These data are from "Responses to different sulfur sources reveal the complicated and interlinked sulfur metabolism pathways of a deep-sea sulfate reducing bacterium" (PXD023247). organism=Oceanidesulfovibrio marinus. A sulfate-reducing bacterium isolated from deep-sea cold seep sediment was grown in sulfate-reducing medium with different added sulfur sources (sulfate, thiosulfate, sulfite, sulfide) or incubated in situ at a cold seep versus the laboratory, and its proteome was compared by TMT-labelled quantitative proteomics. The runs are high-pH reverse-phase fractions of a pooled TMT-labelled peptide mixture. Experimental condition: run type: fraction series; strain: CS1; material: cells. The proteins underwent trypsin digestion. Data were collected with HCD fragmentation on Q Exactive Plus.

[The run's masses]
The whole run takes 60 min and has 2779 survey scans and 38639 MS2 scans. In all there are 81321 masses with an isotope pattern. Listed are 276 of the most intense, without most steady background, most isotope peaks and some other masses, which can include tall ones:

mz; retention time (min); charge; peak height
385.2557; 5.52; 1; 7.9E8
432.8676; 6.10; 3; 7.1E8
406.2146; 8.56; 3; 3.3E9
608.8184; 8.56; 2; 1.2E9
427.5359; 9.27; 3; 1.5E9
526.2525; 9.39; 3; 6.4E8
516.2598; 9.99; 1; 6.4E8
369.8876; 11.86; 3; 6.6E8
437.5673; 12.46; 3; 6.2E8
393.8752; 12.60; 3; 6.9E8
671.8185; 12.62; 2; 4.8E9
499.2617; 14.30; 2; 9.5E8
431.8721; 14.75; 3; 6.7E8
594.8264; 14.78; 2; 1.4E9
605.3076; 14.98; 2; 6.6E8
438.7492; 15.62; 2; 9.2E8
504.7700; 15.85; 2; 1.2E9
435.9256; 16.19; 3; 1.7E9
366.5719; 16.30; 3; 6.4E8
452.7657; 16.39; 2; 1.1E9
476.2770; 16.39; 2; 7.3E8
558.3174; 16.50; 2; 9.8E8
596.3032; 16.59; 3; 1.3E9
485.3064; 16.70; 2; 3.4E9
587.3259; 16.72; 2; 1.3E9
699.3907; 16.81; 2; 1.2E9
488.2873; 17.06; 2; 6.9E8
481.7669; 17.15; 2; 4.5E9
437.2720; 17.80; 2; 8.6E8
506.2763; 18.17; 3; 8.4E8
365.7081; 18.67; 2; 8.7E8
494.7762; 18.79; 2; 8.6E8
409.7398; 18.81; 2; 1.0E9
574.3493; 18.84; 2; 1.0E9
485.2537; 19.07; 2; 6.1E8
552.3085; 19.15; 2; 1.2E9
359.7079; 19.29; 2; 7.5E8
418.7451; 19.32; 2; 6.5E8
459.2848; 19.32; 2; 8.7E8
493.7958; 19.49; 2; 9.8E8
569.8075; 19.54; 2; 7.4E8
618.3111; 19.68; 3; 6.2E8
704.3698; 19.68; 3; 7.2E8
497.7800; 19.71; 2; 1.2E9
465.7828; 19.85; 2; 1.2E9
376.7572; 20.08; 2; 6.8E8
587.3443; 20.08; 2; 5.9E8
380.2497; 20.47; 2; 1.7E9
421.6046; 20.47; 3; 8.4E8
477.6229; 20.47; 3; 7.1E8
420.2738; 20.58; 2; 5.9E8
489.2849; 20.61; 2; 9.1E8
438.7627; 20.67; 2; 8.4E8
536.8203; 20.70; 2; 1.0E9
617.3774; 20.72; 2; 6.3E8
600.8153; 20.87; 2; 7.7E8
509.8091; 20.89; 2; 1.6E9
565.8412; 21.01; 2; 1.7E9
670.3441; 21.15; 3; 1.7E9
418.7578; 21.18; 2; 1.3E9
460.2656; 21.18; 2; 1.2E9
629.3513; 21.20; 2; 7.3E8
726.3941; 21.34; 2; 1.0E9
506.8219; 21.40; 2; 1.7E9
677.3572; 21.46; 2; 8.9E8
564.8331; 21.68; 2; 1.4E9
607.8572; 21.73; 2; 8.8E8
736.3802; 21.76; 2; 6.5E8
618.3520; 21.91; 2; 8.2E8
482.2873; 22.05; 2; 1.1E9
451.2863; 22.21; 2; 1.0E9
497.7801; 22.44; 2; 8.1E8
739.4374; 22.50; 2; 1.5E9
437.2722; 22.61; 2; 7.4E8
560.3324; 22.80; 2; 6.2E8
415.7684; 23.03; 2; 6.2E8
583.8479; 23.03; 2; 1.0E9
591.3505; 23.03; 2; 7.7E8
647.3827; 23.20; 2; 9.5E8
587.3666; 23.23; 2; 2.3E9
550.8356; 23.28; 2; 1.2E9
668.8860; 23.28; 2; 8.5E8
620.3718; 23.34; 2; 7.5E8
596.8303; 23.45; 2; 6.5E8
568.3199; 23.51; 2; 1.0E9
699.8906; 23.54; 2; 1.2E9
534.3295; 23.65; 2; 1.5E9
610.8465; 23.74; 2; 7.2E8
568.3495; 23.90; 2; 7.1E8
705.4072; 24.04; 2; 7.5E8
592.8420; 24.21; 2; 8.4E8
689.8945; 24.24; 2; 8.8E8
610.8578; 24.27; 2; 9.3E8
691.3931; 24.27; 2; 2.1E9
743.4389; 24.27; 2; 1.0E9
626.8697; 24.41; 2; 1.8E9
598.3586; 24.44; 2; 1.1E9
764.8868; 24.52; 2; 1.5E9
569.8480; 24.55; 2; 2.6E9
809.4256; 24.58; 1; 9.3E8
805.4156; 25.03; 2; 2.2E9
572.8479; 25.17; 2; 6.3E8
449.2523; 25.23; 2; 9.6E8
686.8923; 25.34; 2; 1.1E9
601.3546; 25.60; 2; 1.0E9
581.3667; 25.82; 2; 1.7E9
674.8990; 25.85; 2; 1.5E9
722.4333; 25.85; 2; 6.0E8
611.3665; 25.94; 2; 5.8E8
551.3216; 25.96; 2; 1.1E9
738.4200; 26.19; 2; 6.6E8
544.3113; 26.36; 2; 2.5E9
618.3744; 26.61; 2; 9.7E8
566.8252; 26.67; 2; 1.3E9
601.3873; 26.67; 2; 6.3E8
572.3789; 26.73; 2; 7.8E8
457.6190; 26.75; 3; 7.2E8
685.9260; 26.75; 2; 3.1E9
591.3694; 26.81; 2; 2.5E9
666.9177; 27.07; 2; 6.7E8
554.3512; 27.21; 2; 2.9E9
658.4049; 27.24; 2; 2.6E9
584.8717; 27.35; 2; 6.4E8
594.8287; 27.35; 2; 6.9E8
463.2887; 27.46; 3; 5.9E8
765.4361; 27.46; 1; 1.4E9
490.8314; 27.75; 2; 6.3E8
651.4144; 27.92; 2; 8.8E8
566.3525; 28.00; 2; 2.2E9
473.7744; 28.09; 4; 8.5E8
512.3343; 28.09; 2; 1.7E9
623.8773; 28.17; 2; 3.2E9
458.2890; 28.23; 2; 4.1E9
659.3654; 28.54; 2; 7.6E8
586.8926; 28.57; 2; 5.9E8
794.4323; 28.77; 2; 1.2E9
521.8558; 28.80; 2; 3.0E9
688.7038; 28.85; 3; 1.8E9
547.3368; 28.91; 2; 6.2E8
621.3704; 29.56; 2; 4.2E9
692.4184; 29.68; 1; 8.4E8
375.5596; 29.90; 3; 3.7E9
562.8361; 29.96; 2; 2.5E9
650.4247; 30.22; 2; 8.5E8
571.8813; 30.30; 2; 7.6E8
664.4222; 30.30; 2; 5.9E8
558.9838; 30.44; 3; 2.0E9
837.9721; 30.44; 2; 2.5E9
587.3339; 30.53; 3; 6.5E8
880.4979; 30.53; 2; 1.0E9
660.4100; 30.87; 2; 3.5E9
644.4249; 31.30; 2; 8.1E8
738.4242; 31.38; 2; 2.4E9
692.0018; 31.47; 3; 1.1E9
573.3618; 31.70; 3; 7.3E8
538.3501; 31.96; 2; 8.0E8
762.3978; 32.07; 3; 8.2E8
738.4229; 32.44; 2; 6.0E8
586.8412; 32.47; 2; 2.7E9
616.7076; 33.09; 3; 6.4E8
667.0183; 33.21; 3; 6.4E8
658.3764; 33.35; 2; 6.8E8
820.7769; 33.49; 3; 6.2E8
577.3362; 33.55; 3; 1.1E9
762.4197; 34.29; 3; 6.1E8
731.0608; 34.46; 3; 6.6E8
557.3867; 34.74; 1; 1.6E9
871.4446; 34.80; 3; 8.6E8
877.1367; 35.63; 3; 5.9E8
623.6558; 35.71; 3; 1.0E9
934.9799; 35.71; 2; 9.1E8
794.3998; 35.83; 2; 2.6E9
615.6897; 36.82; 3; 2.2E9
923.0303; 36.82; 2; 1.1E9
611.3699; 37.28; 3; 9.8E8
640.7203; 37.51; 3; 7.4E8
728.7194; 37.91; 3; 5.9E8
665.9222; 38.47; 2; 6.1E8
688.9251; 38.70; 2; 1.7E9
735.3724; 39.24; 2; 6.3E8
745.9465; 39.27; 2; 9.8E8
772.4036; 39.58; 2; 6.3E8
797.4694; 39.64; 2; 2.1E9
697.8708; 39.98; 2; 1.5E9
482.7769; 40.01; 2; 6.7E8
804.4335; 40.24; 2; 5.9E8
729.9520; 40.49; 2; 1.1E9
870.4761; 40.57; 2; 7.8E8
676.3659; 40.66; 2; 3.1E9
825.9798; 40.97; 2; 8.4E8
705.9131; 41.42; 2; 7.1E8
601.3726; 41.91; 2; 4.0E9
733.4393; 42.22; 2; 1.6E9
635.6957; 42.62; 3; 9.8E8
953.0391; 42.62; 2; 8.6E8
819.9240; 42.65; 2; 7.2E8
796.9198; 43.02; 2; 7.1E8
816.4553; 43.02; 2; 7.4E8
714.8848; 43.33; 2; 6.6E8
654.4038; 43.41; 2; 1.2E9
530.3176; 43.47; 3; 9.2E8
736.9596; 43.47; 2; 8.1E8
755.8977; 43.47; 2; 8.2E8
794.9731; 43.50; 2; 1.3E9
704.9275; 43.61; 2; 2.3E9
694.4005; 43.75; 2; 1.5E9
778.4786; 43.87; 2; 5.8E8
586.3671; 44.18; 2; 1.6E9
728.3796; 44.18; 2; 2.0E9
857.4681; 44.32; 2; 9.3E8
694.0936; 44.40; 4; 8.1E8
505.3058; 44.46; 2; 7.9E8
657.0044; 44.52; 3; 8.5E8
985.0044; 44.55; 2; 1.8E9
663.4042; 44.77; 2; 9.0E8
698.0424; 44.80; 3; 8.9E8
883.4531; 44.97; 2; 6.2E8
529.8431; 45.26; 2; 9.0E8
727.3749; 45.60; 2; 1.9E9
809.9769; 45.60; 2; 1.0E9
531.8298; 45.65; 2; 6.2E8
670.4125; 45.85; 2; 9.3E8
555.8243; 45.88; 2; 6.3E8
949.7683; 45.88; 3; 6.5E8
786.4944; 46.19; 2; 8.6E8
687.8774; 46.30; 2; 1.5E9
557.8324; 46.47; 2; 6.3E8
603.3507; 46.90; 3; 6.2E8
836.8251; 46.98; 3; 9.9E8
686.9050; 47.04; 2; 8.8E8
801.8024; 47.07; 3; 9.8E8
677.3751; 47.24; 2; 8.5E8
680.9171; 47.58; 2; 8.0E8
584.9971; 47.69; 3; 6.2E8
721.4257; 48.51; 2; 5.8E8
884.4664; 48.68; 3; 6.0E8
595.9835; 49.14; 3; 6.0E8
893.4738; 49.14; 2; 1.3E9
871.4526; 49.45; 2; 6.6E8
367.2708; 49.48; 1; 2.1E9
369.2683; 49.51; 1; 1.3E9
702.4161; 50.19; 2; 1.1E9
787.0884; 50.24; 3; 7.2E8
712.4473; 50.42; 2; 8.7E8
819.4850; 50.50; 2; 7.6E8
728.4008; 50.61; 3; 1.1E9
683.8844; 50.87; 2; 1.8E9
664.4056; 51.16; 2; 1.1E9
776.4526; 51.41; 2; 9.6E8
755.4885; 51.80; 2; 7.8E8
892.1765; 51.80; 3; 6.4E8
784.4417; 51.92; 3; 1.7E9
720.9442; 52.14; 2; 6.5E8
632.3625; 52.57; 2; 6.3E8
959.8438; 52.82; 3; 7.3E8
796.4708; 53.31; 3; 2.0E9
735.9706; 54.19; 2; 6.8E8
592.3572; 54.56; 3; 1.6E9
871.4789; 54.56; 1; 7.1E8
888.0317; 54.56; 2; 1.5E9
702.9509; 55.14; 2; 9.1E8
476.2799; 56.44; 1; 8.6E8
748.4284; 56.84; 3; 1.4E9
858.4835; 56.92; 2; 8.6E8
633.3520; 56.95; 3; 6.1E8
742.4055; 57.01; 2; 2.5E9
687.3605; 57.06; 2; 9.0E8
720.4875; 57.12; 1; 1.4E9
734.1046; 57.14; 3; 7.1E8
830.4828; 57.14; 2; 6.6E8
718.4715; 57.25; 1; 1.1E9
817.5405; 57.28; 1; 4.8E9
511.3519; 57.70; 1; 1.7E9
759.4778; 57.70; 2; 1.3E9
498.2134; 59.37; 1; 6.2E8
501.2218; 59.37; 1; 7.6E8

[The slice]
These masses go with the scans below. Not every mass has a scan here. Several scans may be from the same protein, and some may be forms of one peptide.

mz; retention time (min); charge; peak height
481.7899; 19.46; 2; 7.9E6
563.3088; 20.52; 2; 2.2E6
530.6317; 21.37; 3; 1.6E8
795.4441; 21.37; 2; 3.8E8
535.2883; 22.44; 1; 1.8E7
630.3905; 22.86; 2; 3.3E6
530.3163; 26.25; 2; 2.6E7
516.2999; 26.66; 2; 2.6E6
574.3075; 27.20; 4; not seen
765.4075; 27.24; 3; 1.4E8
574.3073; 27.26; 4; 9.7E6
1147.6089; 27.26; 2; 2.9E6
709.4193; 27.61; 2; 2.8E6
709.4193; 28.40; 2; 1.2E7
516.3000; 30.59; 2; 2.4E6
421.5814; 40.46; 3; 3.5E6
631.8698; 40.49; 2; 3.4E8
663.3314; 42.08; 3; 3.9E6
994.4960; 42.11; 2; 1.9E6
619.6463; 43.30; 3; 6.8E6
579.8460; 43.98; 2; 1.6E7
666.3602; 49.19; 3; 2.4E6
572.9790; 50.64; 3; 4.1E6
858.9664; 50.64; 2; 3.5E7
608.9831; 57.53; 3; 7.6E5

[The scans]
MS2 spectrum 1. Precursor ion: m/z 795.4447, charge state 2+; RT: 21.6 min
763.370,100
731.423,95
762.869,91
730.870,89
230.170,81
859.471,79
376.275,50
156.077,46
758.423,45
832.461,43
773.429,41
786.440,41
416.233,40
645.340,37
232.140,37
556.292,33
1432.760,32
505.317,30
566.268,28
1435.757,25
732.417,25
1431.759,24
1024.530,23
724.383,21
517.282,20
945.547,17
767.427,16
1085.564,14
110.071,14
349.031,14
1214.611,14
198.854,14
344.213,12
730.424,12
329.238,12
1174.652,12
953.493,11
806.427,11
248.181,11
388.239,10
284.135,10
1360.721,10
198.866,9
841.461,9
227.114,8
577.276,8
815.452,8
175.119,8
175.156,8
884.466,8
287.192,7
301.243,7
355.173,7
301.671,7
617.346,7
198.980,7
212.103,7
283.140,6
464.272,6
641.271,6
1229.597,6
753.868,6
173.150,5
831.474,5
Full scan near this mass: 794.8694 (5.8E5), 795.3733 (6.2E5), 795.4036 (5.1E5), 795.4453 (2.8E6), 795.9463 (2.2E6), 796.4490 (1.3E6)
Suggested sequence: [+229.1629]-GETQLTPEEK[+229.1629], 99%
Fragment assignments: {"tag ion": 230.17, "b1": 287.19, "y1": 376.28, "a2": 388.24, "b2": 416.23, "y6-H2O²⁺": 464.27, "y2": 505.32, "b3": 517.28, "a4": 617.35, "b4": 645.34, "a5": 730.42, "b5": 758.42, "precursor-H2O²⁺": 786.44, "a6": 831.47, "y5": 832.46, "b6-H2O": 841.46, "b6": 859.47, "y6": 945.55, "b8": 1085.56, "y8": 1174.65, "b9": 1214.61}

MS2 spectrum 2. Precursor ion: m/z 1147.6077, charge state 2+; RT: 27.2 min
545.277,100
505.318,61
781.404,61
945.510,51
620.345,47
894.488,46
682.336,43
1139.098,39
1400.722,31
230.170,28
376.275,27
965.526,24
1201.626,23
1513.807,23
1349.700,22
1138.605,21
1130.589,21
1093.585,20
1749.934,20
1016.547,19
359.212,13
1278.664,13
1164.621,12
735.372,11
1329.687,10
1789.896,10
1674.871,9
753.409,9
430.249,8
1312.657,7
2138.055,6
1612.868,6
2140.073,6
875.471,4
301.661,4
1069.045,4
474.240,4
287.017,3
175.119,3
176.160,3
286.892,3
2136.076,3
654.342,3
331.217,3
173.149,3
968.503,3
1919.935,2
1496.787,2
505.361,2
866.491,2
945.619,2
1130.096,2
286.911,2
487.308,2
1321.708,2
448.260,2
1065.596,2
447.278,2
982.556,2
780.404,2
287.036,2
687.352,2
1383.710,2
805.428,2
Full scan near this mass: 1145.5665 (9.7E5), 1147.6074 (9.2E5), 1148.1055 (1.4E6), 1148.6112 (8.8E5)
Suggested sequence: [+229.1629]-EADHVIAQANAPLDDEK[+229.1629], 99%
Fragment assignments: {"tag ion": 230.17, "a1": 331.22, "b1": 359.21, "y1": 376.28, "b2": 430.25, "y2-H2O": 487.31, "y2": 505.32, "b3": 545.28, "y3": 620.35, "a4": 654.34, "b4": 682.34, "y4": 735.37, "a5": 753.41, "b5": 781.40, "a6": 866.49, "y14²⁺": 875.47, "b6": 894.49, "y6": 945.51, "b7": 965.53, "y16²⁺": 968.50, "y7": 1016.55, "a8": 1065.60, "b8": 1093.59, "y8": 1130.59, "precursor-H2O²⁺": 1138.61, "precursor-NH3²⁺": 1139.10, "b9": 1164.62, "y9": 1201.63, "b10": 1278.66, "y10-NH3": 1312.66, "a11": 1321.71, "y10": 1329.69, "b11": 1349.70, "y11": 1400.72, "y12-NH3": 1496.79, "y12": 1513.81, "y13": 1612.87, "b14": 1674.87, "y14": 1749.93, "b15": 1789.90}

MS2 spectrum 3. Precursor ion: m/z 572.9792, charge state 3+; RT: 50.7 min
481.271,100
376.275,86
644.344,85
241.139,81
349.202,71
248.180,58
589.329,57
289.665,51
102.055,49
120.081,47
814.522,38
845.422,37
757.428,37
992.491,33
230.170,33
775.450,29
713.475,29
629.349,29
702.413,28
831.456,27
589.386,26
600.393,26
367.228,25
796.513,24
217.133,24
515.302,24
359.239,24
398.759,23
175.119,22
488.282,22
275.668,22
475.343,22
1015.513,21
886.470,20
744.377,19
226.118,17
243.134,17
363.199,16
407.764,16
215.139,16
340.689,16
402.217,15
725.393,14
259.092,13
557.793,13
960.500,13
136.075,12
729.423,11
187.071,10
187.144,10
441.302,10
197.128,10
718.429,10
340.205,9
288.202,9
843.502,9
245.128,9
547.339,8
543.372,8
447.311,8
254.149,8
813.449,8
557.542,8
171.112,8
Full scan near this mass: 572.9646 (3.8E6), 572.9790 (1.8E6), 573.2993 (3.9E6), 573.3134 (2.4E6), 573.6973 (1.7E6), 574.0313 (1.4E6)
Suggested sequence: [+229.1629]-GDLELEELTEAIR, 99%
Fragment assignments: {"imm(E)": 102.06, "y1": 175.12, "tag ion": 230.17, "y2": 288.20, "y3": 359.24, "b2": 402.22, "y4": 488.28, "b3": 515.30, "y5": 589.33, "b4": 644.34, "y6": 702.41, "b5": 757.43, "y7-H2O": 813.45, "y7": 831.46, "b6": 886.47, "y8": 960.50, "b7": 1015.51}

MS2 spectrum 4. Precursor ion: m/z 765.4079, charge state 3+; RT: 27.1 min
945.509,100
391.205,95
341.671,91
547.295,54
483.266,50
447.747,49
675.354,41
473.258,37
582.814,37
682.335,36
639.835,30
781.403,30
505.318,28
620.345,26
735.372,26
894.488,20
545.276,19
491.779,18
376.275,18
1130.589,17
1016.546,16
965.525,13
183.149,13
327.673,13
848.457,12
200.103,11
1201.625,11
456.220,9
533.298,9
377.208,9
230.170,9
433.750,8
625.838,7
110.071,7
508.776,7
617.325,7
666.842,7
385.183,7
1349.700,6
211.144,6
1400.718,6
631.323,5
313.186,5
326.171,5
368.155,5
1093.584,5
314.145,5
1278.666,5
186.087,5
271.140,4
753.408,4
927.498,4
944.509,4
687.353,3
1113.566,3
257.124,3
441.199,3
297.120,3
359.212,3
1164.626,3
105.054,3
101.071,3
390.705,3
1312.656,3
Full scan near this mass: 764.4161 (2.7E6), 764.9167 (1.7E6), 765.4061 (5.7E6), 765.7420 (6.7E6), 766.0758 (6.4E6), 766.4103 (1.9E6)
The same neutral mass as scan 2, in a different charge state and at about the same time. Shared peaks include scan 2's y2, y3, y4, y6, y7, y8, y9 and y11.
Suggested sequence: [+229.1629]-EADHVIAQANAPLDDEK[+229.1629], 99%
Fragment assignments: {"imm(Q)": 101.07, "imm(H)": 110.07, "internal-PL-CO": 183.15, "internal-AN": 186.09, "internal-AQ": 200.10, "internal-PL": 211.14, "tag ion": 230.17, "internal-ANA": 257.12, "internal-AQA": 271.14, "internal-IAQ": 313.19, "internal-QAN": 314.15, "internal-PLD": 326.17, "b4²⁺": 341.67, "b1": 359.21, "y1": 376.28, "internal-AQAN": 385.18, "b5²⁺": 391.21, "internal-PLDD": 441.20, "b6²⁺": 447.75, "y6²⁺": 473.26, "b7²⁺": 483.27, "y2": 505.32, "y7²⁺": 508.78, "b3": 545.28, "b8²⁺": 547.30, "b9²⁺": 582.81, "y3": 620.35, "b10-NH3²⁺": 631.32, "b10²⁺": 639.84, "b11-NH3²⁺": 666.84, "b11²⁺": 675.35, "b4": 682.34, "y4": 735.37, "a5": 753.41, "b5": 781.40, "y5": 848.46, "b6": 894.49, "y6-H2O": 927.50, "y6": 945.51, "b7": 965.53, "y7": 1016.55, "b8": 1093.58, "y8-NH3": 1113.57, "y8": 1130.59, "b9": 1164.63, "y9": 1201.63, "b10": 1278.67, "y10-NH3": 1312.66, "b11": 1349.70, "y11": 1400.72}

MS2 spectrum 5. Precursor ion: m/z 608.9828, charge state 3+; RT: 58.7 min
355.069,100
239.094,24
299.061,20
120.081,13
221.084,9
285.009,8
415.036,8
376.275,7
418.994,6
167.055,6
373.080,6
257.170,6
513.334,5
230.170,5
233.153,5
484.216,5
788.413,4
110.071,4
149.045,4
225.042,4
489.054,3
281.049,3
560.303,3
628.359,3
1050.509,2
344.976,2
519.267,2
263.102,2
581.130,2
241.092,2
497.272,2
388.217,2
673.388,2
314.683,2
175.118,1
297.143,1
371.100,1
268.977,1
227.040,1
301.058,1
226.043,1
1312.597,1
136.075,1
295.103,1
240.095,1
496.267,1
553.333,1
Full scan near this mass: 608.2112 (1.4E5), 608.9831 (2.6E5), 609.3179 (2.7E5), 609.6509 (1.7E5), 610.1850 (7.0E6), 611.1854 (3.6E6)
Suggested sequence: [+229.1629]-GSWLDFDFDHK[+229.1629], 99%
Fragment assignments: {"imm(H)": 110.07, "imm(F)": 120.08, "tag ion": 230.17, "y2²⁺": 257.17, "y3²⁺": 314.68, "y1": 376.28, "y4²⁺": 388.22, "y2": 513.33, "y6²⁺": 519.27, "b3": 560.30, "y3": 628.36, "b4": 673.39, "b5": 788.41, "b7": 1050.51, "b9": 1312.60}

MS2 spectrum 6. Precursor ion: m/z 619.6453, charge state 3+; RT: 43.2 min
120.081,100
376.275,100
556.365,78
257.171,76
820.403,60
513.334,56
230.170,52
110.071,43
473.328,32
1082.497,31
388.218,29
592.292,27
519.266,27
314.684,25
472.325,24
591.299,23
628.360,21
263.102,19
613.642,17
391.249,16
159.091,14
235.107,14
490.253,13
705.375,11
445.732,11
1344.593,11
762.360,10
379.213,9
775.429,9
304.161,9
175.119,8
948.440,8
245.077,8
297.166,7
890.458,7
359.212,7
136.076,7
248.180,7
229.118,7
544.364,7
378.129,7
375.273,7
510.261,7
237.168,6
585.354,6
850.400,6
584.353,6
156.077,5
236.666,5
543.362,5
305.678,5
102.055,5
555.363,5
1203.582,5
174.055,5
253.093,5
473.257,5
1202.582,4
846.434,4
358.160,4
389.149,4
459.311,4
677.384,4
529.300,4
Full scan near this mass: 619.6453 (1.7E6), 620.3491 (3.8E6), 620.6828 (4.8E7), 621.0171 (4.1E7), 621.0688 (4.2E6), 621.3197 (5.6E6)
Compared with scan 5, this peptide measures about 31.99 Da heavier. The peaks in common include that scan's y1, y2, y2²⁺, y3, y3²⁺, y4²⁺ and y6²⁺. Shifted by that mass: that scan's b3 to 592.29, b4 to 705.38, b5 to 820.40, b7 to 1082.50, b9 to 1344.59.
Suggested sequence: [+229.1629]-GSW[+31.9898]LDFDFDHK[+229.1629], 85% / something else, 15%
Fragment assignments: {"imm(H)": 110.07, "imm(F)": 120.08, "imm(W)": 159.09, "internal-LD": 229.12, "tag ion": 230.17, "internal-DF-CO": 235.11, "internal-DH": 253.09, "y2²⁺": 257.17, "internal-DF": 263.10, "y3-H2O²⁺": 305.68, "y3²⁺": 314.68, "y1": 376.28, "internal-DFD": 378.13, "y4-H2O²⁺": 379.21, "y4²⁺": 388.22, "y5²⁺": 445.73, "y6-H2O²⁺": 510.26, "y2": 513.33, "y6²⁺": 519.27, "b3": 592.29, "precursor-H2O³⁺": 613.64, "y3": 628.36, "a4": 677.38, "b4": 705.38, "y4": 775.43, "b5": 820.40, "y5": 890.46, "b7": 1082.50, "b9": 1344.59}

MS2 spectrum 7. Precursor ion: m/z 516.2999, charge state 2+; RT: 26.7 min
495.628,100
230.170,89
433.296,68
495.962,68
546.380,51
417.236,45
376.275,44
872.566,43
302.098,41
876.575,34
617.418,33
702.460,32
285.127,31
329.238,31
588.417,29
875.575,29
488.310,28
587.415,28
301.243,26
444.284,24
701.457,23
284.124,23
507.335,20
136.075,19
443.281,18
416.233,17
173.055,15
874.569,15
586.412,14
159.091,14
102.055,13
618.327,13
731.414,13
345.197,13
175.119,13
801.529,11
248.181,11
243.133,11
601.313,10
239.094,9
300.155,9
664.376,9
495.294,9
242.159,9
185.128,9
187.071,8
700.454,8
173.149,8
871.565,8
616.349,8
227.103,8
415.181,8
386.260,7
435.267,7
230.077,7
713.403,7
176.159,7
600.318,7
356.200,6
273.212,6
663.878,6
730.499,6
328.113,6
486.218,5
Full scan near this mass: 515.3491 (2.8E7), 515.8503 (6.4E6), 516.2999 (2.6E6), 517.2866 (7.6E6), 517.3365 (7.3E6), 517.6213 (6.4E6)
Suggested sequence: DGELALGK[+229.1629], 99%
Fragment assignments: {"imm(E)": 102.06, "b2": 173.06, "tag ion": 230.17, "internal-GEL": 300.16, "b3": 302.10, "y1": 376.28, "b4": 415.18, "y2": 433.30, "b5": 486.22, "y3": 546.38, "y4": 617.42, "y5": 730.50}

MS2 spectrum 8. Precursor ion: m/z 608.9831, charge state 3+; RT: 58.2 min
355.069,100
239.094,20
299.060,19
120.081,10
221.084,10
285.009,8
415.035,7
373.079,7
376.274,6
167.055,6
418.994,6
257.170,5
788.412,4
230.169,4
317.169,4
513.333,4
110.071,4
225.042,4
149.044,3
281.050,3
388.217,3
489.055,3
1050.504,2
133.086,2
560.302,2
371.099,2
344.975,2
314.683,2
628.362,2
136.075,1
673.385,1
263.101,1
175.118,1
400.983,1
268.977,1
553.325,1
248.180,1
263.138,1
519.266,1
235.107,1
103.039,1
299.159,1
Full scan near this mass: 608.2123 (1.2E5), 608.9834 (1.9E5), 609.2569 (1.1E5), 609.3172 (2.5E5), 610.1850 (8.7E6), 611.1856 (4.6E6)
Same precursor as scan 5. Recurring here: scan 5's b7, y1, y2, y2²⁺, y3, y3²⁺, y4²⁺ and y6²⁺.
Suggested sequence: [+229.1629]-GSWLDFDFDHK[+229.1629], 99%
Fragment assignments: {"imm(H)": 110.07, "imm(F)": 120.08, "tag ion": 230.17, "y2²⁺": 257.17, "y3²⁺": 314.68, "y1": 376.27, "y4²⁺": 388.22, "y2": 513.33, "y6²⁺": 519.27, "b3": 560.30, "y3": 628.36, "b4": 673.39, "b5": 788.41, "b7": 1050.50}

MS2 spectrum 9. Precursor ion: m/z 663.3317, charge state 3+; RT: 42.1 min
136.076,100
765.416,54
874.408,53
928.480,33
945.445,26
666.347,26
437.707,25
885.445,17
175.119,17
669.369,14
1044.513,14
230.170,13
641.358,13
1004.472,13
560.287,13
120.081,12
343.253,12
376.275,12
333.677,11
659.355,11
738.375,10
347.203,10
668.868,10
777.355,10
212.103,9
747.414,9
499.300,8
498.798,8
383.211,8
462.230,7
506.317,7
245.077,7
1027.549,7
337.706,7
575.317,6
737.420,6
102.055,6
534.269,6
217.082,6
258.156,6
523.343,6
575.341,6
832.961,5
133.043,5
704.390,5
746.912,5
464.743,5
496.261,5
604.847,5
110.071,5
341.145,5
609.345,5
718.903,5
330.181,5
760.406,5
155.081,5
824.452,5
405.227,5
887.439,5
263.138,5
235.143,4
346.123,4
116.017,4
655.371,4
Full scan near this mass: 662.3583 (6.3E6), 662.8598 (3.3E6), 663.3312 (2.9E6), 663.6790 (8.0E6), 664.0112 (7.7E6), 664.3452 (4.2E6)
Suggested sequence: [+229.1629]-DSQVTDEVFYLDATR, 99%
Fragment assignments: {"imm(E)": 102.06, "imm(F)": 120.08, "imm(Y)": 136.08, "y1": 175.12, "tag ion": 230.17, "y2-H2O": 258.16, "internal-TDE": 346.12, "y3": 347.20, "y4": 462.23, "b3": 560.29, "y5": 575.32, "b4": 659.36, "y6": 738.38, "b5": 760.41, "y7": 885.45, "b7": 1004.47}

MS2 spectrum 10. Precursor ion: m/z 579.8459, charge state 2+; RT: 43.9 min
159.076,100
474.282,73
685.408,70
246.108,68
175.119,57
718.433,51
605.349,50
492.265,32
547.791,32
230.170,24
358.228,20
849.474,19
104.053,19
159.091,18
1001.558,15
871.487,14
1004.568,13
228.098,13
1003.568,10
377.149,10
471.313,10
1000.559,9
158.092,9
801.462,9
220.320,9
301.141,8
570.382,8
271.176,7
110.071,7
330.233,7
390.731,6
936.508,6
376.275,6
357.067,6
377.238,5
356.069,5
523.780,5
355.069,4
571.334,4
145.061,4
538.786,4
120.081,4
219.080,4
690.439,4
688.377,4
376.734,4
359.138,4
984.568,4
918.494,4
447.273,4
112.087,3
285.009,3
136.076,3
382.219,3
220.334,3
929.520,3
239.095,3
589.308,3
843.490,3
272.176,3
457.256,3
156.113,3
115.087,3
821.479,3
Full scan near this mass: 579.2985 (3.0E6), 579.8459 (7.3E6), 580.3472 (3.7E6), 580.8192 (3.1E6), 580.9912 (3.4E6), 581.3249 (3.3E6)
Suggested sequence: [+229.1629]-QIVDWLR, 99%
Fragment assignments: {"imm(R-NH3)": 112.09, "y1-NH3": 158.09, "imm(W)": 159.09, "y1": 175.12, "tag ion": 230.17, "y2-NH3": 271.18, "a1": 330.23, "b1": 358.23, "y3-NH3": 457.26, "b2": 471.31, "y3": 474.28, "b3": 570.38, "precursor-NH3²⁺": 571.33, "y4": 589.31, "b4": 685.41, "y5": 688.38, "y6": 801.46, "a5": 843.49, "b5": 871.49, "b6": 984.57}

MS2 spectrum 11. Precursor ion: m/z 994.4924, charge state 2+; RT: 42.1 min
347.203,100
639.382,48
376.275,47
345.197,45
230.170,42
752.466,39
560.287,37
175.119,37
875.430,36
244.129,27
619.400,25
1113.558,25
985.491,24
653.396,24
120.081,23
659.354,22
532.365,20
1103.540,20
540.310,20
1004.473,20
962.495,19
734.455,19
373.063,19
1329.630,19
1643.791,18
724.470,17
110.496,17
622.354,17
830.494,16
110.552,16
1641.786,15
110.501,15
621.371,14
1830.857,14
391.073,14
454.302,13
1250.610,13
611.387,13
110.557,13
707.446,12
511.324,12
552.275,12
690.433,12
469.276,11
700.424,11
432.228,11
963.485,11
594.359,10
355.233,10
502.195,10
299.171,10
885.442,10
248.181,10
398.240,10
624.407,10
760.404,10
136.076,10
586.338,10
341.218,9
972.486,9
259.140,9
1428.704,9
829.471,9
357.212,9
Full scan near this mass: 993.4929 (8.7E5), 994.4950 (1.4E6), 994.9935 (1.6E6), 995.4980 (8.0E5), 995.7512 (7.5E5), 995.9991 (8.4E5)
Same neutral mass as scan 9, at another charge and at about the same time. The peaks in common include that scan's b3, b4, b5, b7, y1, y3 and y7.
Suggested sequence: [+229.1629]-DSQVTDEVFYLDATR, 99%
Fragment assignments: {"imm(F)": 120.08, "imm(Y)": 136.08, "y1": 175.12, "tag ion": 230.17, "y2-NH3": 259.14, "b1": 345.20, "y3": 347.20, "b2": 432.23, "b3": 560.29, "b4": 659.35, "b5": 760.40, "b6": 875.43, "y7": 885.44, "precursor-H2O²⁺": 985.49, "b7": 1004.47, "b8": 1103.54, "y9": 1113.56, "b9": 1250.61, "y11": 1329.63, "y12": 1428.70, "b12": 1641.79, "y14": 1643.79}

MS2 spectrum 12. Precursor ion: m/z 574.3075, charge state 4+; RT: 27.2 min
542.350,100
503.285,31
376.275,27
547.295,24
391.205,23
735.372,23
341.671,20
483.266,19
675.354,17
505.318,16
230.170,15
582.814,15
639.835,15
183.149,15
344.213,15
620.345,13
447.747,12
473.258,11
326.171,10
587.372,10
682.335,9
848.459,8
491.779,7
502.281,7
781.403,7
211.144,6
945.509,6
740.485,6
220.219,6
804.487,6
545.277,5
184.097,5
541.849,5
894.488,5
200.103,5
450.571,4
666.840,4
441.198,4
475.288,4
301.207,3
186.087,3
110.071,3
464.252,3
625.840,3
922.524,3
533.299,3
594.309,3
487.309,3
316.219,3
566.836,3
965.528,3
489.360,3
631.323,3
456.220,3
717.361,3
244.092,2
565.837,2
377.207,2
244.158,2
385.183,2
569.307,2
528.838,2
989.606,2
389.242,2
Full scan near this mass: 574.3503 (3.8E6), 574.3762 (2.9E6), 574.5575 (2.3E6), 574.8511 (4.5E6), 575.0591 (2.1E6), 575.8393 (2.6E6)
Same neutral mass as scan 2, in a different charge state and at about the same time. The peaks in common include that scan's b5, b6, b7, y1, y2, y3, y4 and y6.
Suggested sequence: [+229.1629]-EADHVIAQANAPLDDEK[+229.1629], 98%
Fragment assignments: {"imm(H)": 110.07, "internal-PL-CO": 183.15, "internal-AN": 186.09, "internal-AQ": 200.10, "internal-PL": 211.14, "tag ion": 230.17, "y2-H2O²⁺": 244.16, "internal-PLD": 326.17, "b4²⁺": 341.67, "y1": 376.28, "internal-AQAN": 385.18, "b5²⁺": 391.21, "internal-PLDD": 441.20, "b6²⁺": 447.75, "y6-H2O²⁺": 464.25, "y6²⁺": 473.26, "b7²⁺": 483.27, "y2-H2O": 487.31, "y2": 505.32, "b3": 545.28, "b8²⁺": 547.30, "b9²⁺": 582.81, "y3": 620.35, "b10-NH3²⁺": 631.32, "b10²⁺": 639.84, "b11-NH3²⁺": 666.84, "b11²⁺": 675.35, "b4": 682.34, "y4-H2O": 717.36, "y4": 735.37, "b5": 781.40, "y5": 848.46, "b6": 894.49, "y6": 945.51, "b7": 965.53}

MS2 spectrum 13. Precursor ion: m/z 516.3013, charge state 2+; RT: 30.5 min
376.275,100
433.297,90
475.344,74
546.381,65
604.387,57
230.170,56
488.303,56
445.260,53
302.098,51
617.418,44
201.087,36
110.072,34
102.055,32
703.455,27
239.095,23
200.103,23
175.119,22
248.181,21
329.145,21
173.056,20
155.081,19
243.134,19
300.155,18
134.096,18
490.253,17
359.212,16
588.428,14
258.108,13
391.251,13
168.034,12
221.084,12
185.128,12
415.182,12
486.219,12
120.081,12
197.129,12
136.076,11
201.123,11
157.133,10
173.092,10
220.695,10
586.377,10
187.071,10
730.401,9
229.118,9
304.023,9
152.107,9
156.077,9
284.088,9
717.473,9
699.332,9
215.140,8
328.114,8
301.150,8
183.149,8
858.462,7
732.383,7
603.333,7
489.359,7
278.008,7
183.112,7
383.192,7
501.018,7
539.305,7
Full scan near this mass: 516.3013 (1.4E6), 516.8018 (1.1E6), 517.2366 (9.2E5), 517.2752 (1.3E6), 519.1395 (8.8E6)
Same precursor as scan 7, but 4 min later. The peaks in common include scan 7's b2, b3, b4, b5, y1, y2, y3 and y4.
Suggested sequence: DGELALGK[+229.1629], 99%
Fragment assignments: {"imm(E)": 102.06, "b2": 173.06, "tag ion": 230.17, "b3-H2O": 284.09, "internal-GEL": 300.16, "b3": 302.10, "y1": 376.28, "b4": 415.18, "y2": 433.30, "b5": 486.22, "y3": 546.38, "y4": 617.42}

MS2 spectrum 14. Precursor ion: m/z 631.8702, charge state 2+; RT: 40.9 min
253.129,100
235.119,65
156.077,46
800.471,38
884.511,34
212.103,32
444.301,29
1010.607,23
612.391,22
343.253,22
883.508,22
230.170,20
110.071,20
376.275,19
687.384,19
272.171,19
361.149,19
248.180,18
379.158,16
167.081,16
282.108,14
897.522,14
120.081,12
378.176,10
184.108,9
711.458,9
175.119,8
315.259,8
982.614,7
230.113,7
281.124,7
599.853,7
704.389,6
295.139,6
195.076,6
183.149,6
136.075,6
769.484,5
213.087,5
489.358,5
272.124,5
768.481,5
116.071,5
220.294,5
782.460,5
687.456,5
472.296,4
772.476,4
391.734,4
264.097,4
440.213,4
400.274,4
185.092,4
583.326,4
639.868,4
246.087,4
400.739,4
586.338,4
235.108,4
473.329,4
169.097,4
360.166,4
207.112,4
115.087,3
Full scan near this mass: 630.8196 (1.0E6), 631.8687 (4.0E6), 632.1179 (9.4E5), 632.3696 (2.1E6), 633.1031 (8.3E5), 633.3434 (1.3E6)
Suggested sequence: [+229.1629]-IENTLPIPH, 99%
Fragment assignments: {"imm(H)": 110.07, "y1": 156.08, "tag ion": 230.17, "y2-H2O": 235.12, "y2": 253.13, "a1": 315.26, "b1": 343.25, "a2": 444.30, "b2": 472.30, "b3": 586.34, "b4": 687.38, "a5": 772.48, "b5-H2O": 782.46, "b5": 800.47, "b6": 897.52, "a7": 982.61, "b7": 1010.61}

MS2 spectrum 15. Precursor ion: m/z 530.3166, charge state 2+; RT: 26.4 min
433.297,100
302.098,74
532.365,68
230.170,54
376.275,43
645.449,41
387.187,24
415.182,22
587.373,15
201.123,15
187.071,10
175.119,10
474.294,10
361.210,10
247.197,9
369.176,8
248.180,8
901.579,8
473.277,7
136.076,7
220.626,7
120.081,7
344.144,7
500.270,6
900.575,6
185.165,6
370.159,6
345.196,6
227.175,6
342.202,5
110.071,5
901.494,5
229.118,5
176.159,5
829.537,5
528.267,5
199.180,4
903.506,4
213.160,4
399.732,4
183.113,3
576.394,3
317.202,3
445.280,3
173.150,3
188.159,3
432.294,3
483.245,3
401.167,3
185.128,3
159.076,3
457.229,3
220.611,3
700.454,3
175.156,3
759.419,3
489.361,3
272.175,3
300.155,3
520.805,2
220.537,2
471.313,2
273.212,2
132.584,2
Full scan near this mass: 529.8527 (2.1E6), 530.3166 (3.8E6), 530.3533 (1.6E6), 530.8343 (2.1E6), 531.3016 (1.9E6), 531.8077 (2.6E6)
Suggested sequence: ADDILVGK[+229.1629], 99%
Fragment assignments: {"a2": 159.08, "internal-LV-CO": 185.17, "b2": 187.07, "internal-IL-CO": 199.18, "internal-DI-CO": 201.12, "internal-LV": 213.16, "internal-IL": 227.18, "internal-DI": 229.12, "tag ion": 230.17, "b3": 302.10, "internal-DIL": 342.20, "internal-DDI": 344.14, "y1": 376.28, "a4": 387.19, "b4": 415.18, "y2": 433.30, "internal-DDIL": 457.23, "a5": 500.27, "b5": 528.27, "y3": 532.37, "y4": 645.45}

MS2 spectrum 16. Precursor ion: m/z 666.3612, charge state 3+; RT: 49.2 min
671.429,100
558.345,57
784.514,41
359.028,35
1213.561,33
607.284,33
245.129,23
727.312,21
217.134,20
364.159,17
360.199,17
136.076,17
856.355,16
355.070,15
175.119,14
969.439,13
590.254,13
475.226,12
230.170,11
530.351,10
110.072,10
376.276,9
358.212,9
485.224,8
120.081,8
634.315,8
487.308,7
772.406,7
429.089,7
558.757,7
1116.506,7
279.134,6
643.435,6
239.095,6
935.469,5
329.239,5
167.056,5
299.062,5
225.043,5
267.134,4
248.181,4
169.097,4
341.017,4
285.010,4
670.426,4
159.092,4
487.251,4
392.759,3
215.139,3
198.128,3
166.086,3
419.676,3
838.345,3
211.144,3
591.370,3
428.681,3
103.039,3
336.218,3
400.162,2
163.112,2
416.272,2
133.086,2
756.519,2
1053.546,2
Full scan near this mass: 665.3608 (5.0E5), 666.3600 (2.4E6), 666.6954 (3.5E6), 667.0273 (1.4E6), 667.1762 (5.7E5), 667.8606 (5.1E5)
Suggested sequence: [+229.1629]-VSAALIPFLEHDDANR, 99%
Fragment assignments: {"imm(H)": 110.07, "imm(F)": 120.08, "y1": 175.12, "internal-IP": 211.14, "internal-PF-CO": 217.13, "tag ion": 230.17, "internal-PF": 245.13, "b1": 329.24, "internal-IPF": 358.21, "y3": 360.20, "y6²⁺": 364.16, "b2": 416.27, "y7-H2O²⁺": 419.68, "y7²⁺": 428.68, "y4": 475.23, "y8²⁺": 485.22, "b3": 487.31, "a4": 530.35, "b4": 558.35, "y9²⁺": 558.76, "y5": 590.25, "y10²⁺": 607.28, "a5": 643.44, "b5": 671.43, "y6": 727.31, "a6": 756.52, "b6": 784.51, "y7-H2O": 838.35, "y7": 856.36, "y8": 969.44, "y9": 1116.51, "y10": 1213.56}

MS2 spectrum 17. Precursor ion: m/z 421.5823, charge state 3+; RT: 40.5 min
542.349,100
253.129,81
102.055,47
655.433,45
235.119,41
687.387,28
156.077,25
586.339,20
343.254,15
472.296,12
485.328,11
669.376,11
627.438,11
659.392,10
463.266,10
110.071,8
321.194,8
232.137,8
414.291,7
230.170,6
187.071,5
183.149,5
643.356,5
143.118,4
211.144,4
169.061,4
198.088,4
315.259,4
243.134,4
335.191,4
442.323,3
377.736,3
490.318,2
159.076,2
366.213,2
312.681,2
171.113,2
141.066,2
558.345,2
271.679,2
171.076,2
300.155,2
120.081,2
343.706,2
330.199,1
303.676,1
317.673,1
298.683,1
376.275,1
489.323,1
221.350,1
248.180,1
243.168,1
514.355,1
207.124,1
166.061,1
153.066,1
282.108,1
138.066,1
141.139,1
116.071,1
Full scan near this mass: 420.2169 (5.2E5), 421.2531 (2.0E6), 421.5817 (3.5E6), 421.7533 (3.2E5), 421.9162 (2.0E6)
Same neutral mass as scan 14, at another charge and at about the same time. The peaks in common include scan 14's b1, b2, b3, b4, y1 and y2.
Suggested sequence: [+229.1629]-IENTLPIPH, 99%
Fragment assignments: {"imm(E)": 102.06, "imm(H)": 110.07, "y1-H2O": 138.07, "y1": 156.08, "tag ion": 230.17, "y4²⁺": 232.14, "y2-H2O": 235.12, "y2": 253.13, "a1": 315.26, "y6-H2O²⁺": 330.20, "b1": 343.25, "y3": 366.21, "y4": 463.27, "b2": 472.30, "a3": 558.35, "b3": 586.34, "y6-H2O": 659.39, "b4-H2O": 669.38, "b4": 687.39}

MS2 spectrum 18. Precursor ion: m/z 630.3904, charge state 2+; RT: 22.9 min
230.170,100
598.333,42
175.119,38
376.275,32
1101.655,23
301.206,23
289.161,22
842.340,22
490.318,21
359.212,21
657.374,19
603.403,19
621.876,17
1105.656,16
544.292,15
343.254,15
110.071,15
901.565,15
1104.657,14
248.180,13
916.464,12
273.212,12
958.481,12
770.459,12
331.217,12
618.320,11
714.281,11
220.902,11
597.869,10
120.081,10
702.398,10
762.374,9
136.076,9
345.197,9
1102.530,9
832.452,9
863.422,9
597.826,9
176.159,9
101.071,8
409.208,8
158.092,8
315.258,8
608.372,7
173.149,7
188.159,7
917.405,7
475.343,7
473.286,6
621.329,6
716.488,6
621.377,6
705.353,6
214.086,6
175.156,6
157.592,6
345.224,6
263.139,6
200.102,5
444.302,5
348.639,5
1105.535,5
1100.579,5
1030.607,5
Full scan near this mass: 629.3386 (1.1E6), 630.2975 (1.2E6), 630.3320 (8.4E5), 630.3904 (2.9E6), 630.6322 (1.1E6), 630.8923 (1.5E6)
Suggested sequence: [+229.1629]-EGQIINK[+229.1629], 99%
Fragment assignments: {"imm(Q)": 101.07, "tag ion": 230.17, "a1": 331.22, "b1": 359.21, "y1": 376.28, "y2-NH3": 473.29, "y2": 490.32, "b3": 544.29, "y3": 603.40, "precursor-H2O²⁺": 621.38, "precursor-NH3²⁺": 621.88, "b4": 657.37, "y4": 716.49, "b5": 770.46, "y6": 901.57}

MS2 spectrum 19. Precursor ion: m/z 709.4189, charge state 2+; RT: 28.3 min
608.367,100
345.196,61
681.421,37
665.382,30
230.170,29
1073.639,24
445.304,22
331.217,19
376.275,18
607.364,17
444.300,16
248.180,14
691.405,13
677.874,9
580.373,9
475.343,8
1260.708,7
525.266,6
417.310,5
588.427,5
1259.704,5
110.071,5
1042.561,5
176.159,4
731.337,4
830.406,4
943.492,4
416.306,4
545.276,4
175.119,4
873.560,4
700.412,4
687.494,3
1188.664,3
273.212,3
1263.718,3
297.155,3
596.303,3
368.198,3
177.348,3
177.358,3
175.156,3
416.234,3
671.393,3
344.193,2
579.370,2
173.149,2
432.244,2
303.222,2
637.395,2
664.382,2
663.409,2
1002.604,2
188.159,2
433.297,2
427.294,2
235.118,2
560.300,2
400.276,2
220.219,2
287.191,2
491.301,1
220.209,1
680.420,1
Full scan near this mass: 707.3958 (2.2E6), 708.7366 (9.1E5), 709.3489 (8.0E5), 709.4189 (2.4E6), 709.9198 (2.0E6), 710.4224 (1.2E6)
Suggested sequence: [+229.1629]-N[+0.9840]AEGEVIVK[+229.1629], 99%
Fragment assignments: {"tag ion": 230.17, "b1": 345.20, "y1": 376.28, "b2": 416.23, "y2": 475.34, "b3": 545.28, "y3": 588.43, "y4": 687.49, "precursor-H2O²⁺": 700.41, "b5": 731.34, "b6": 830.41, "y6": 873.56, "b7": 943.49, "y7": 1002.60, "b8": 1042.56, "y8": 1073.64}

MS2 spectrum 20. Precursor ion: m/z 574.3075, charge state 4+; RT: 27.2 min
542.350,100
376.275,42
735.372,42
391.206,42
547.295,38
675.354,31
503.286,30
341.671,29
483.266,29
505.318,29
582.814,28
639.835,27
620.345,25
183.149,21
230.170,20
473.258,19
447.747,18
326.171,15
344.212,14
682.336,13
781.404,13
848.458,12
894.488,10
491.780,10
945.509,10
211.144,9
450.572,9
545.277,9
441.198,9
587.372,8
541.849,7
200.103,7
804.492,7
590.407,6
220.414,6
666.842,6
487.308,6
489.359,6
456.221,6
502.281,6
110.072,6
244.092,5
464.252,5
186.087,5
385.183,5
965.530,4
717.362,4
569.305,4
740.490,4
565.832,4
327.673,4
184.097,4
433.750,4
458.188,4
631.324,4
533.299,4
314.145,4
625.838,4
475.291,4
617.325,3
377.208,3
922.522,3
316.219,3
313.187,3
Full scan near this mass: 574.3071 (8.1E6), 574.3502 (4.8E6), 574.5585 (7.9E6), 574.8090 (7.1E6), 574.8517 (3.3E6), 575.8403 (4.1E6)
Same precursor as scan 12 and at about the same time. Recurring here: that scan's b11²⁺, y1, y2, y3, y4, y5, y6 and y6²⁺.
Suggested sequence: [+229.1629]-EADHVIAQANAPLDDEK[+229.1629], 99%
Fragment assignments: {"imm(H)": 110.07, "internal-PL-CO": 183.15, "internal-AN": 186.09, "internal-AQ": 200.10, "internal-PL": 211.14, "tag ion": 230.17, "internal-IAQ": 313.19, "internal-QAN": 314.15, "internal-PLD": 326.17, "b4²⁺": 341.67, "y1": 376.28, "internal-AQAN": 385.18, "b5²⁺": 391.21, "internal-PLDD": 441.20, "b6²⁺": 447.75, "y6-H2O²⁺": 464.25, "y6²⁺": 473.26, "b7²⁺": 483.27, "y2-H2O": 487.31, "y2": 505.32, "b3": 545.28, "b8²⁺": 547.30, "b9²⁺": 582.81, "y3": 620.35, "b10-NH3²⁺": 631.32, "b10²⁺": 639.84, "b11-NH3²⁺": 666.84, "b11²⁺": 675.35, "b4": 682.34, "y4-H2O": 717.36, "y4": 735.37, "b5": 781.40, "y5": 848.46, "b6": 894.49, "y6": 945.51, "b7": 965.53}

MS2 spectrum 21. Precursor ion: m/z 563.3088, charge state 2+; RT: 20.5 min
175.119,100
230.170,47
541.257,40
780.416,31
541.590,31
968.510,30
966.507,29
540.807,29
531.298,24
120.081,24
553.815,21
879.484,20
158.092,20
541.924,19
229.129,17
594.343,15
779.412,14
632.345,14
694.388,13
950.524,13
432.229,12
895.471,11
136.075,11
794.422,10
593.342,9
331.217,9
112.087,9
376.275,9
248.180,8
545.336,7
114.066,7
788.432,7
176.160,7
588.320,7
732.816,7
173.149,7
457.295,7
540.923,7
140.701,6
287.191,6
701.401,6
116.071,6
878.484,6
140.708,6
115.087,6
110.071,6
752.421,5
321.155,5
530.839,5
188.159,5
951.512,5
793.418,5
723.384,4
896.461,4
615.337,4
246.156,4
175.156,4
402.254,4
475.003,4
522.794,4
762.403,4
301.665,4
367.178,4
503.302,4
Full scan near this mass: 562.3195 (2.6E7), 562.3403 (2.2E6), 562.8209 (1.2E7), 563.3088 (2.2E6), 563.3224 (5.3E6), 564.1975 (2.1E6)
Suggested sequence: [+229.1629]-SDVGLSYR, 99%
Fragment assignments: {"imm(R-NH3)": 112.09, "imm(Y)": 136.08, "y1-NH3": 158.09, "y1": 175.12, "tag ion": 230.17, "y2-NH3": 321.16, "b2": 432.23, "a3": 503.30, "b3": 531.30, "b4": 588.32, "y6": 694.39, "b5": 701.40, "b6": 788.43}

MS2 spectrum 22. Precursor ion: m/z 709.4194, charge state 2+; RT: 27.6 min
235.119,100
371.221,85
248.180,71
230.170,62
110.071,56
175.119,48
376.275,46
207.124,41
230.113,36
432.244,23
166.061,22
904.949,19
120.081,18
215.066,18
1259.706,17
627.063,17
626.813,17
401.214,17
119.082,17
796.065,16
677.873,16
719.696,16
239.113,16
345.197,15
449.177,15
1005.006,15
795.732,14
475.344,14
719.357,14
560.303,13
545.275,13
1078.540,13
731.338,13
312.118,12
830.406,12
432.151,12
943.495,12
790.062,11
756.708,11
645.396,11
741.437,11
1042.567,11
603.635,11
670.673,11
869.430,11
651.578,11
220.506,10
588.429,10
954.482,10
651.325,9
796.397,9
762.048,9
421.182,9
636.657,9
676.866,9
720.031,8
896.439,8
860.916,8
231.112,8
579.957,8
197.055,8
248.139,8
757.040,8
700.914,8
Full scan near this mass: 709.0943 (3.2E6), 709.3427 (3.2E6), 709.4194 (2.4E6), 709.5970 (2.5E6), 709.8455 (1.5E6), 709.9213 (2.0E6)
Same precursor as scan 19. Recurring here: scan 19's b3, b5, b6, b7, b8, y1, y2 and y3.
Suggested sequence: [+229.1629]-N[+0.9840]AEGEVIVK[+229.1629], 80% / something else, 20%
Fragment assignments: {"tag ion": 230.17, "b1": 345.20, "y1": 376.28, "y2": 475.34, "b3": 545.28, "y3": 588.43, "precursor-NH3²⁺": 700.91, "b5": 731.34, "b6": 830.41, "b7": 943.50, "b8": 1042.57}

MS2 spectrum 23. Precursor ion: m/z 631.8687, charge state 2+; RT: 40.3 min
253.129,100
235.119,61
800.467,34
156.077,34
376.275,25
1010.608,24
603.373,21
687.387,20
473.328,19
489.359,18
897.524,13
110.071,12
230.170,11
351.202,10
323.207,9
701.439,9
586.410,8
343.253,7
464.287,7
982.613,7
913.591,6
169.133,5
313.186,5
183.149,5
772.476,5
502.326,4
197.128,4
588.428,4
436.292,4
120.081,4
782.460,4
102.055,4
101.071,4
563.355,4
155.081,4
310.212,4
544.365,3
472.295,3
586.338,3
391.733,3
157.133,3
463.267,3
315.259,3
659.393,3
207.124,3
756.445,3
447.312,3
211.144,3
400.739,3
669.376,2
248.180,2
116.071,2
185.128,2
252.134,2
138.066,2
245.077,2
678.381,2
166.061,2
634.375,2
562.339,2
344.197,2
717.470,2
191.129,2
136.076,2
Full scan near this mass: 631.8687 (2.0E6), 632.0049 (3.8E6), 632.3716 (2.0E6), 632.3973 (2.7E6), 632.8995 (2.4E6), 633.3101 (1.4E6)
Same neutral mass as scan 17, at another charge and at about the same time. Recurring here: that scan's b1, b2, b3, b4, y1, y2 and y4.
Suggested sequence: [+229.1629]-IENTLPIPH, 99%
Fragment assignments: {"imm(E)": 102.06, "imm(H)": 110.07, "y1-H2O": 138.07, "y1": 156.08, "internal-LP-CO": 183.15, "internal-LP": 211.14, "tag ion": 230.17, "y2-H2O": 235.12, "y2": 253.13, "a1": 315.26, "b1": 343.25, "y4": 463.27, "b2": 472.30, "b3": 586.34, "y6-H2O": 659.39, "b4-H2O": 669.38, "b4": 687.39, "a5": 772.48, "b5-H2O": 782.46, "b5": 800.47, "b6": 897.52, "a7": 982.61, "b7": 1010.61}

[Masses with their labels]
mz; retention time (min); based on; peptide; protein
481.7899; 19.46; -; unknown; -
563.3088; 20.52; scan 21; [+229.1629]-SDVGLSYR; HDOD domain-containing protein (A0ABX6NJA6)
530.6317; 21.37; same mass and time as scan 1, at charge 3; [+229.1629]-GETQLTPEEK[+229.1629]; rpoB
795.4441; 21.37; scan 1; [+229.1629]-GETQLTPEEK[+229.1629]; rpoB
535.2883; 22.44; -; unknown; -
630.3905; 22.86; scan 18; [+229.1629]-EGQIINK[+229.1629]; rpoB
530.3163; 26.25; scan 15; ADDILVGK[+229.1629]; rpoB
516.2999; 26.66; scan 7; DGELALGK[+229.1629]; rpoB
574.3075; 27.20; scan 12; [+229.1629]-EADHVIAQANAPLDDEK[+229.1629]; rpoB
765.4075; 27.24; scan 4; [+229.1629]-EADHVIAQANAPLDDEK[+229.1629]; rpoB
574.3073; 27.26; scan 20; [+229.1629]-EADHVIAQANAPLDDEK[+229.1629]; rpoB
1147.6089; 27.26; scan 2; [+229.1629]-EADHVIAQANAPLDDEK[+229.1629]; rpoB
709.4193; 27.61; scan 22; [+229.1629]-N[+0.9840]AEGEVIVK[+229.1629] (uncertain); rpoB, if the peptide is right
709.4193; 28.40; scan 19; [+229.1629]-N[+0.9840]AEGEVIVK[+229.1629]; rpoB
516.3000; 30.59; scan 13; DGELALGK[+229.1629]; rpoB
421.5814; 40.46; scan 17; [+229.1629]-IENTLPIPH; rpoB
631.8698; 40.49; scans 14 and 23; [+229.1629]-IENTLPIPH; rpoB
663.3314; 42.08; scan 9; [+229.1629]-DSQVTDEVFYLDATR; rpoB
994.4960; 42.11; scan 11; [+229.1629]-DSQVTDEVFYLDATR; rpoB
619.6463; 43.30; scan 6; [+229.1629]-GSW[+31.9898]LDFDFDHK[+229.1629]; rpoB
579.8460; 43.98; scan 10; [+229.1629]-QIVDWLR; HDOD domain-containing protein (A0ABX6NJA6)
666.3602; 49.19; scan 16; [+229.1629]-VSAALIPFLEHDDANR; rpoB
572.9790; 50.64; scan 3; [+229.1629]-GDLELEELTEAIR; HDOD domain-containing protein (A0ABX6NJA6)
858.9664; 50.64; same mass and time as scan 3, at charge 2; [+229.1629]-GDLELEELTEAIR; HDOD domain-containing protein (A0ABX6NJA6)
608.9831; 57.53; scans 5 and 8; [+229.1629]-GSWLDFDFDHK[+229.1629]; rpoB

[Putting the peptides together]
- Scans 1, 2, 4, 5, 6, 7, 8, 9, 11, 12, 13, 14, 15, 16, 17, 18, 19, 20 and 23: 10 peptides of DNA-directed RNA polymerase subunit beta (rpoB, A0ABX6NLD5). These scans cover residues 11-19, 179-189, 255-270, 595-626, 662-677, 791-798, 879-886 and 891-900 of its 1367 residues. Scan 22 may belong here too.
- Scans 3, 10 and 21: 3 peptides of HDOD domain-containing protein (E8L03_18170, A0ABX6NJA6). These scans cover residues 223-243 and 273-279 of its 420 residues.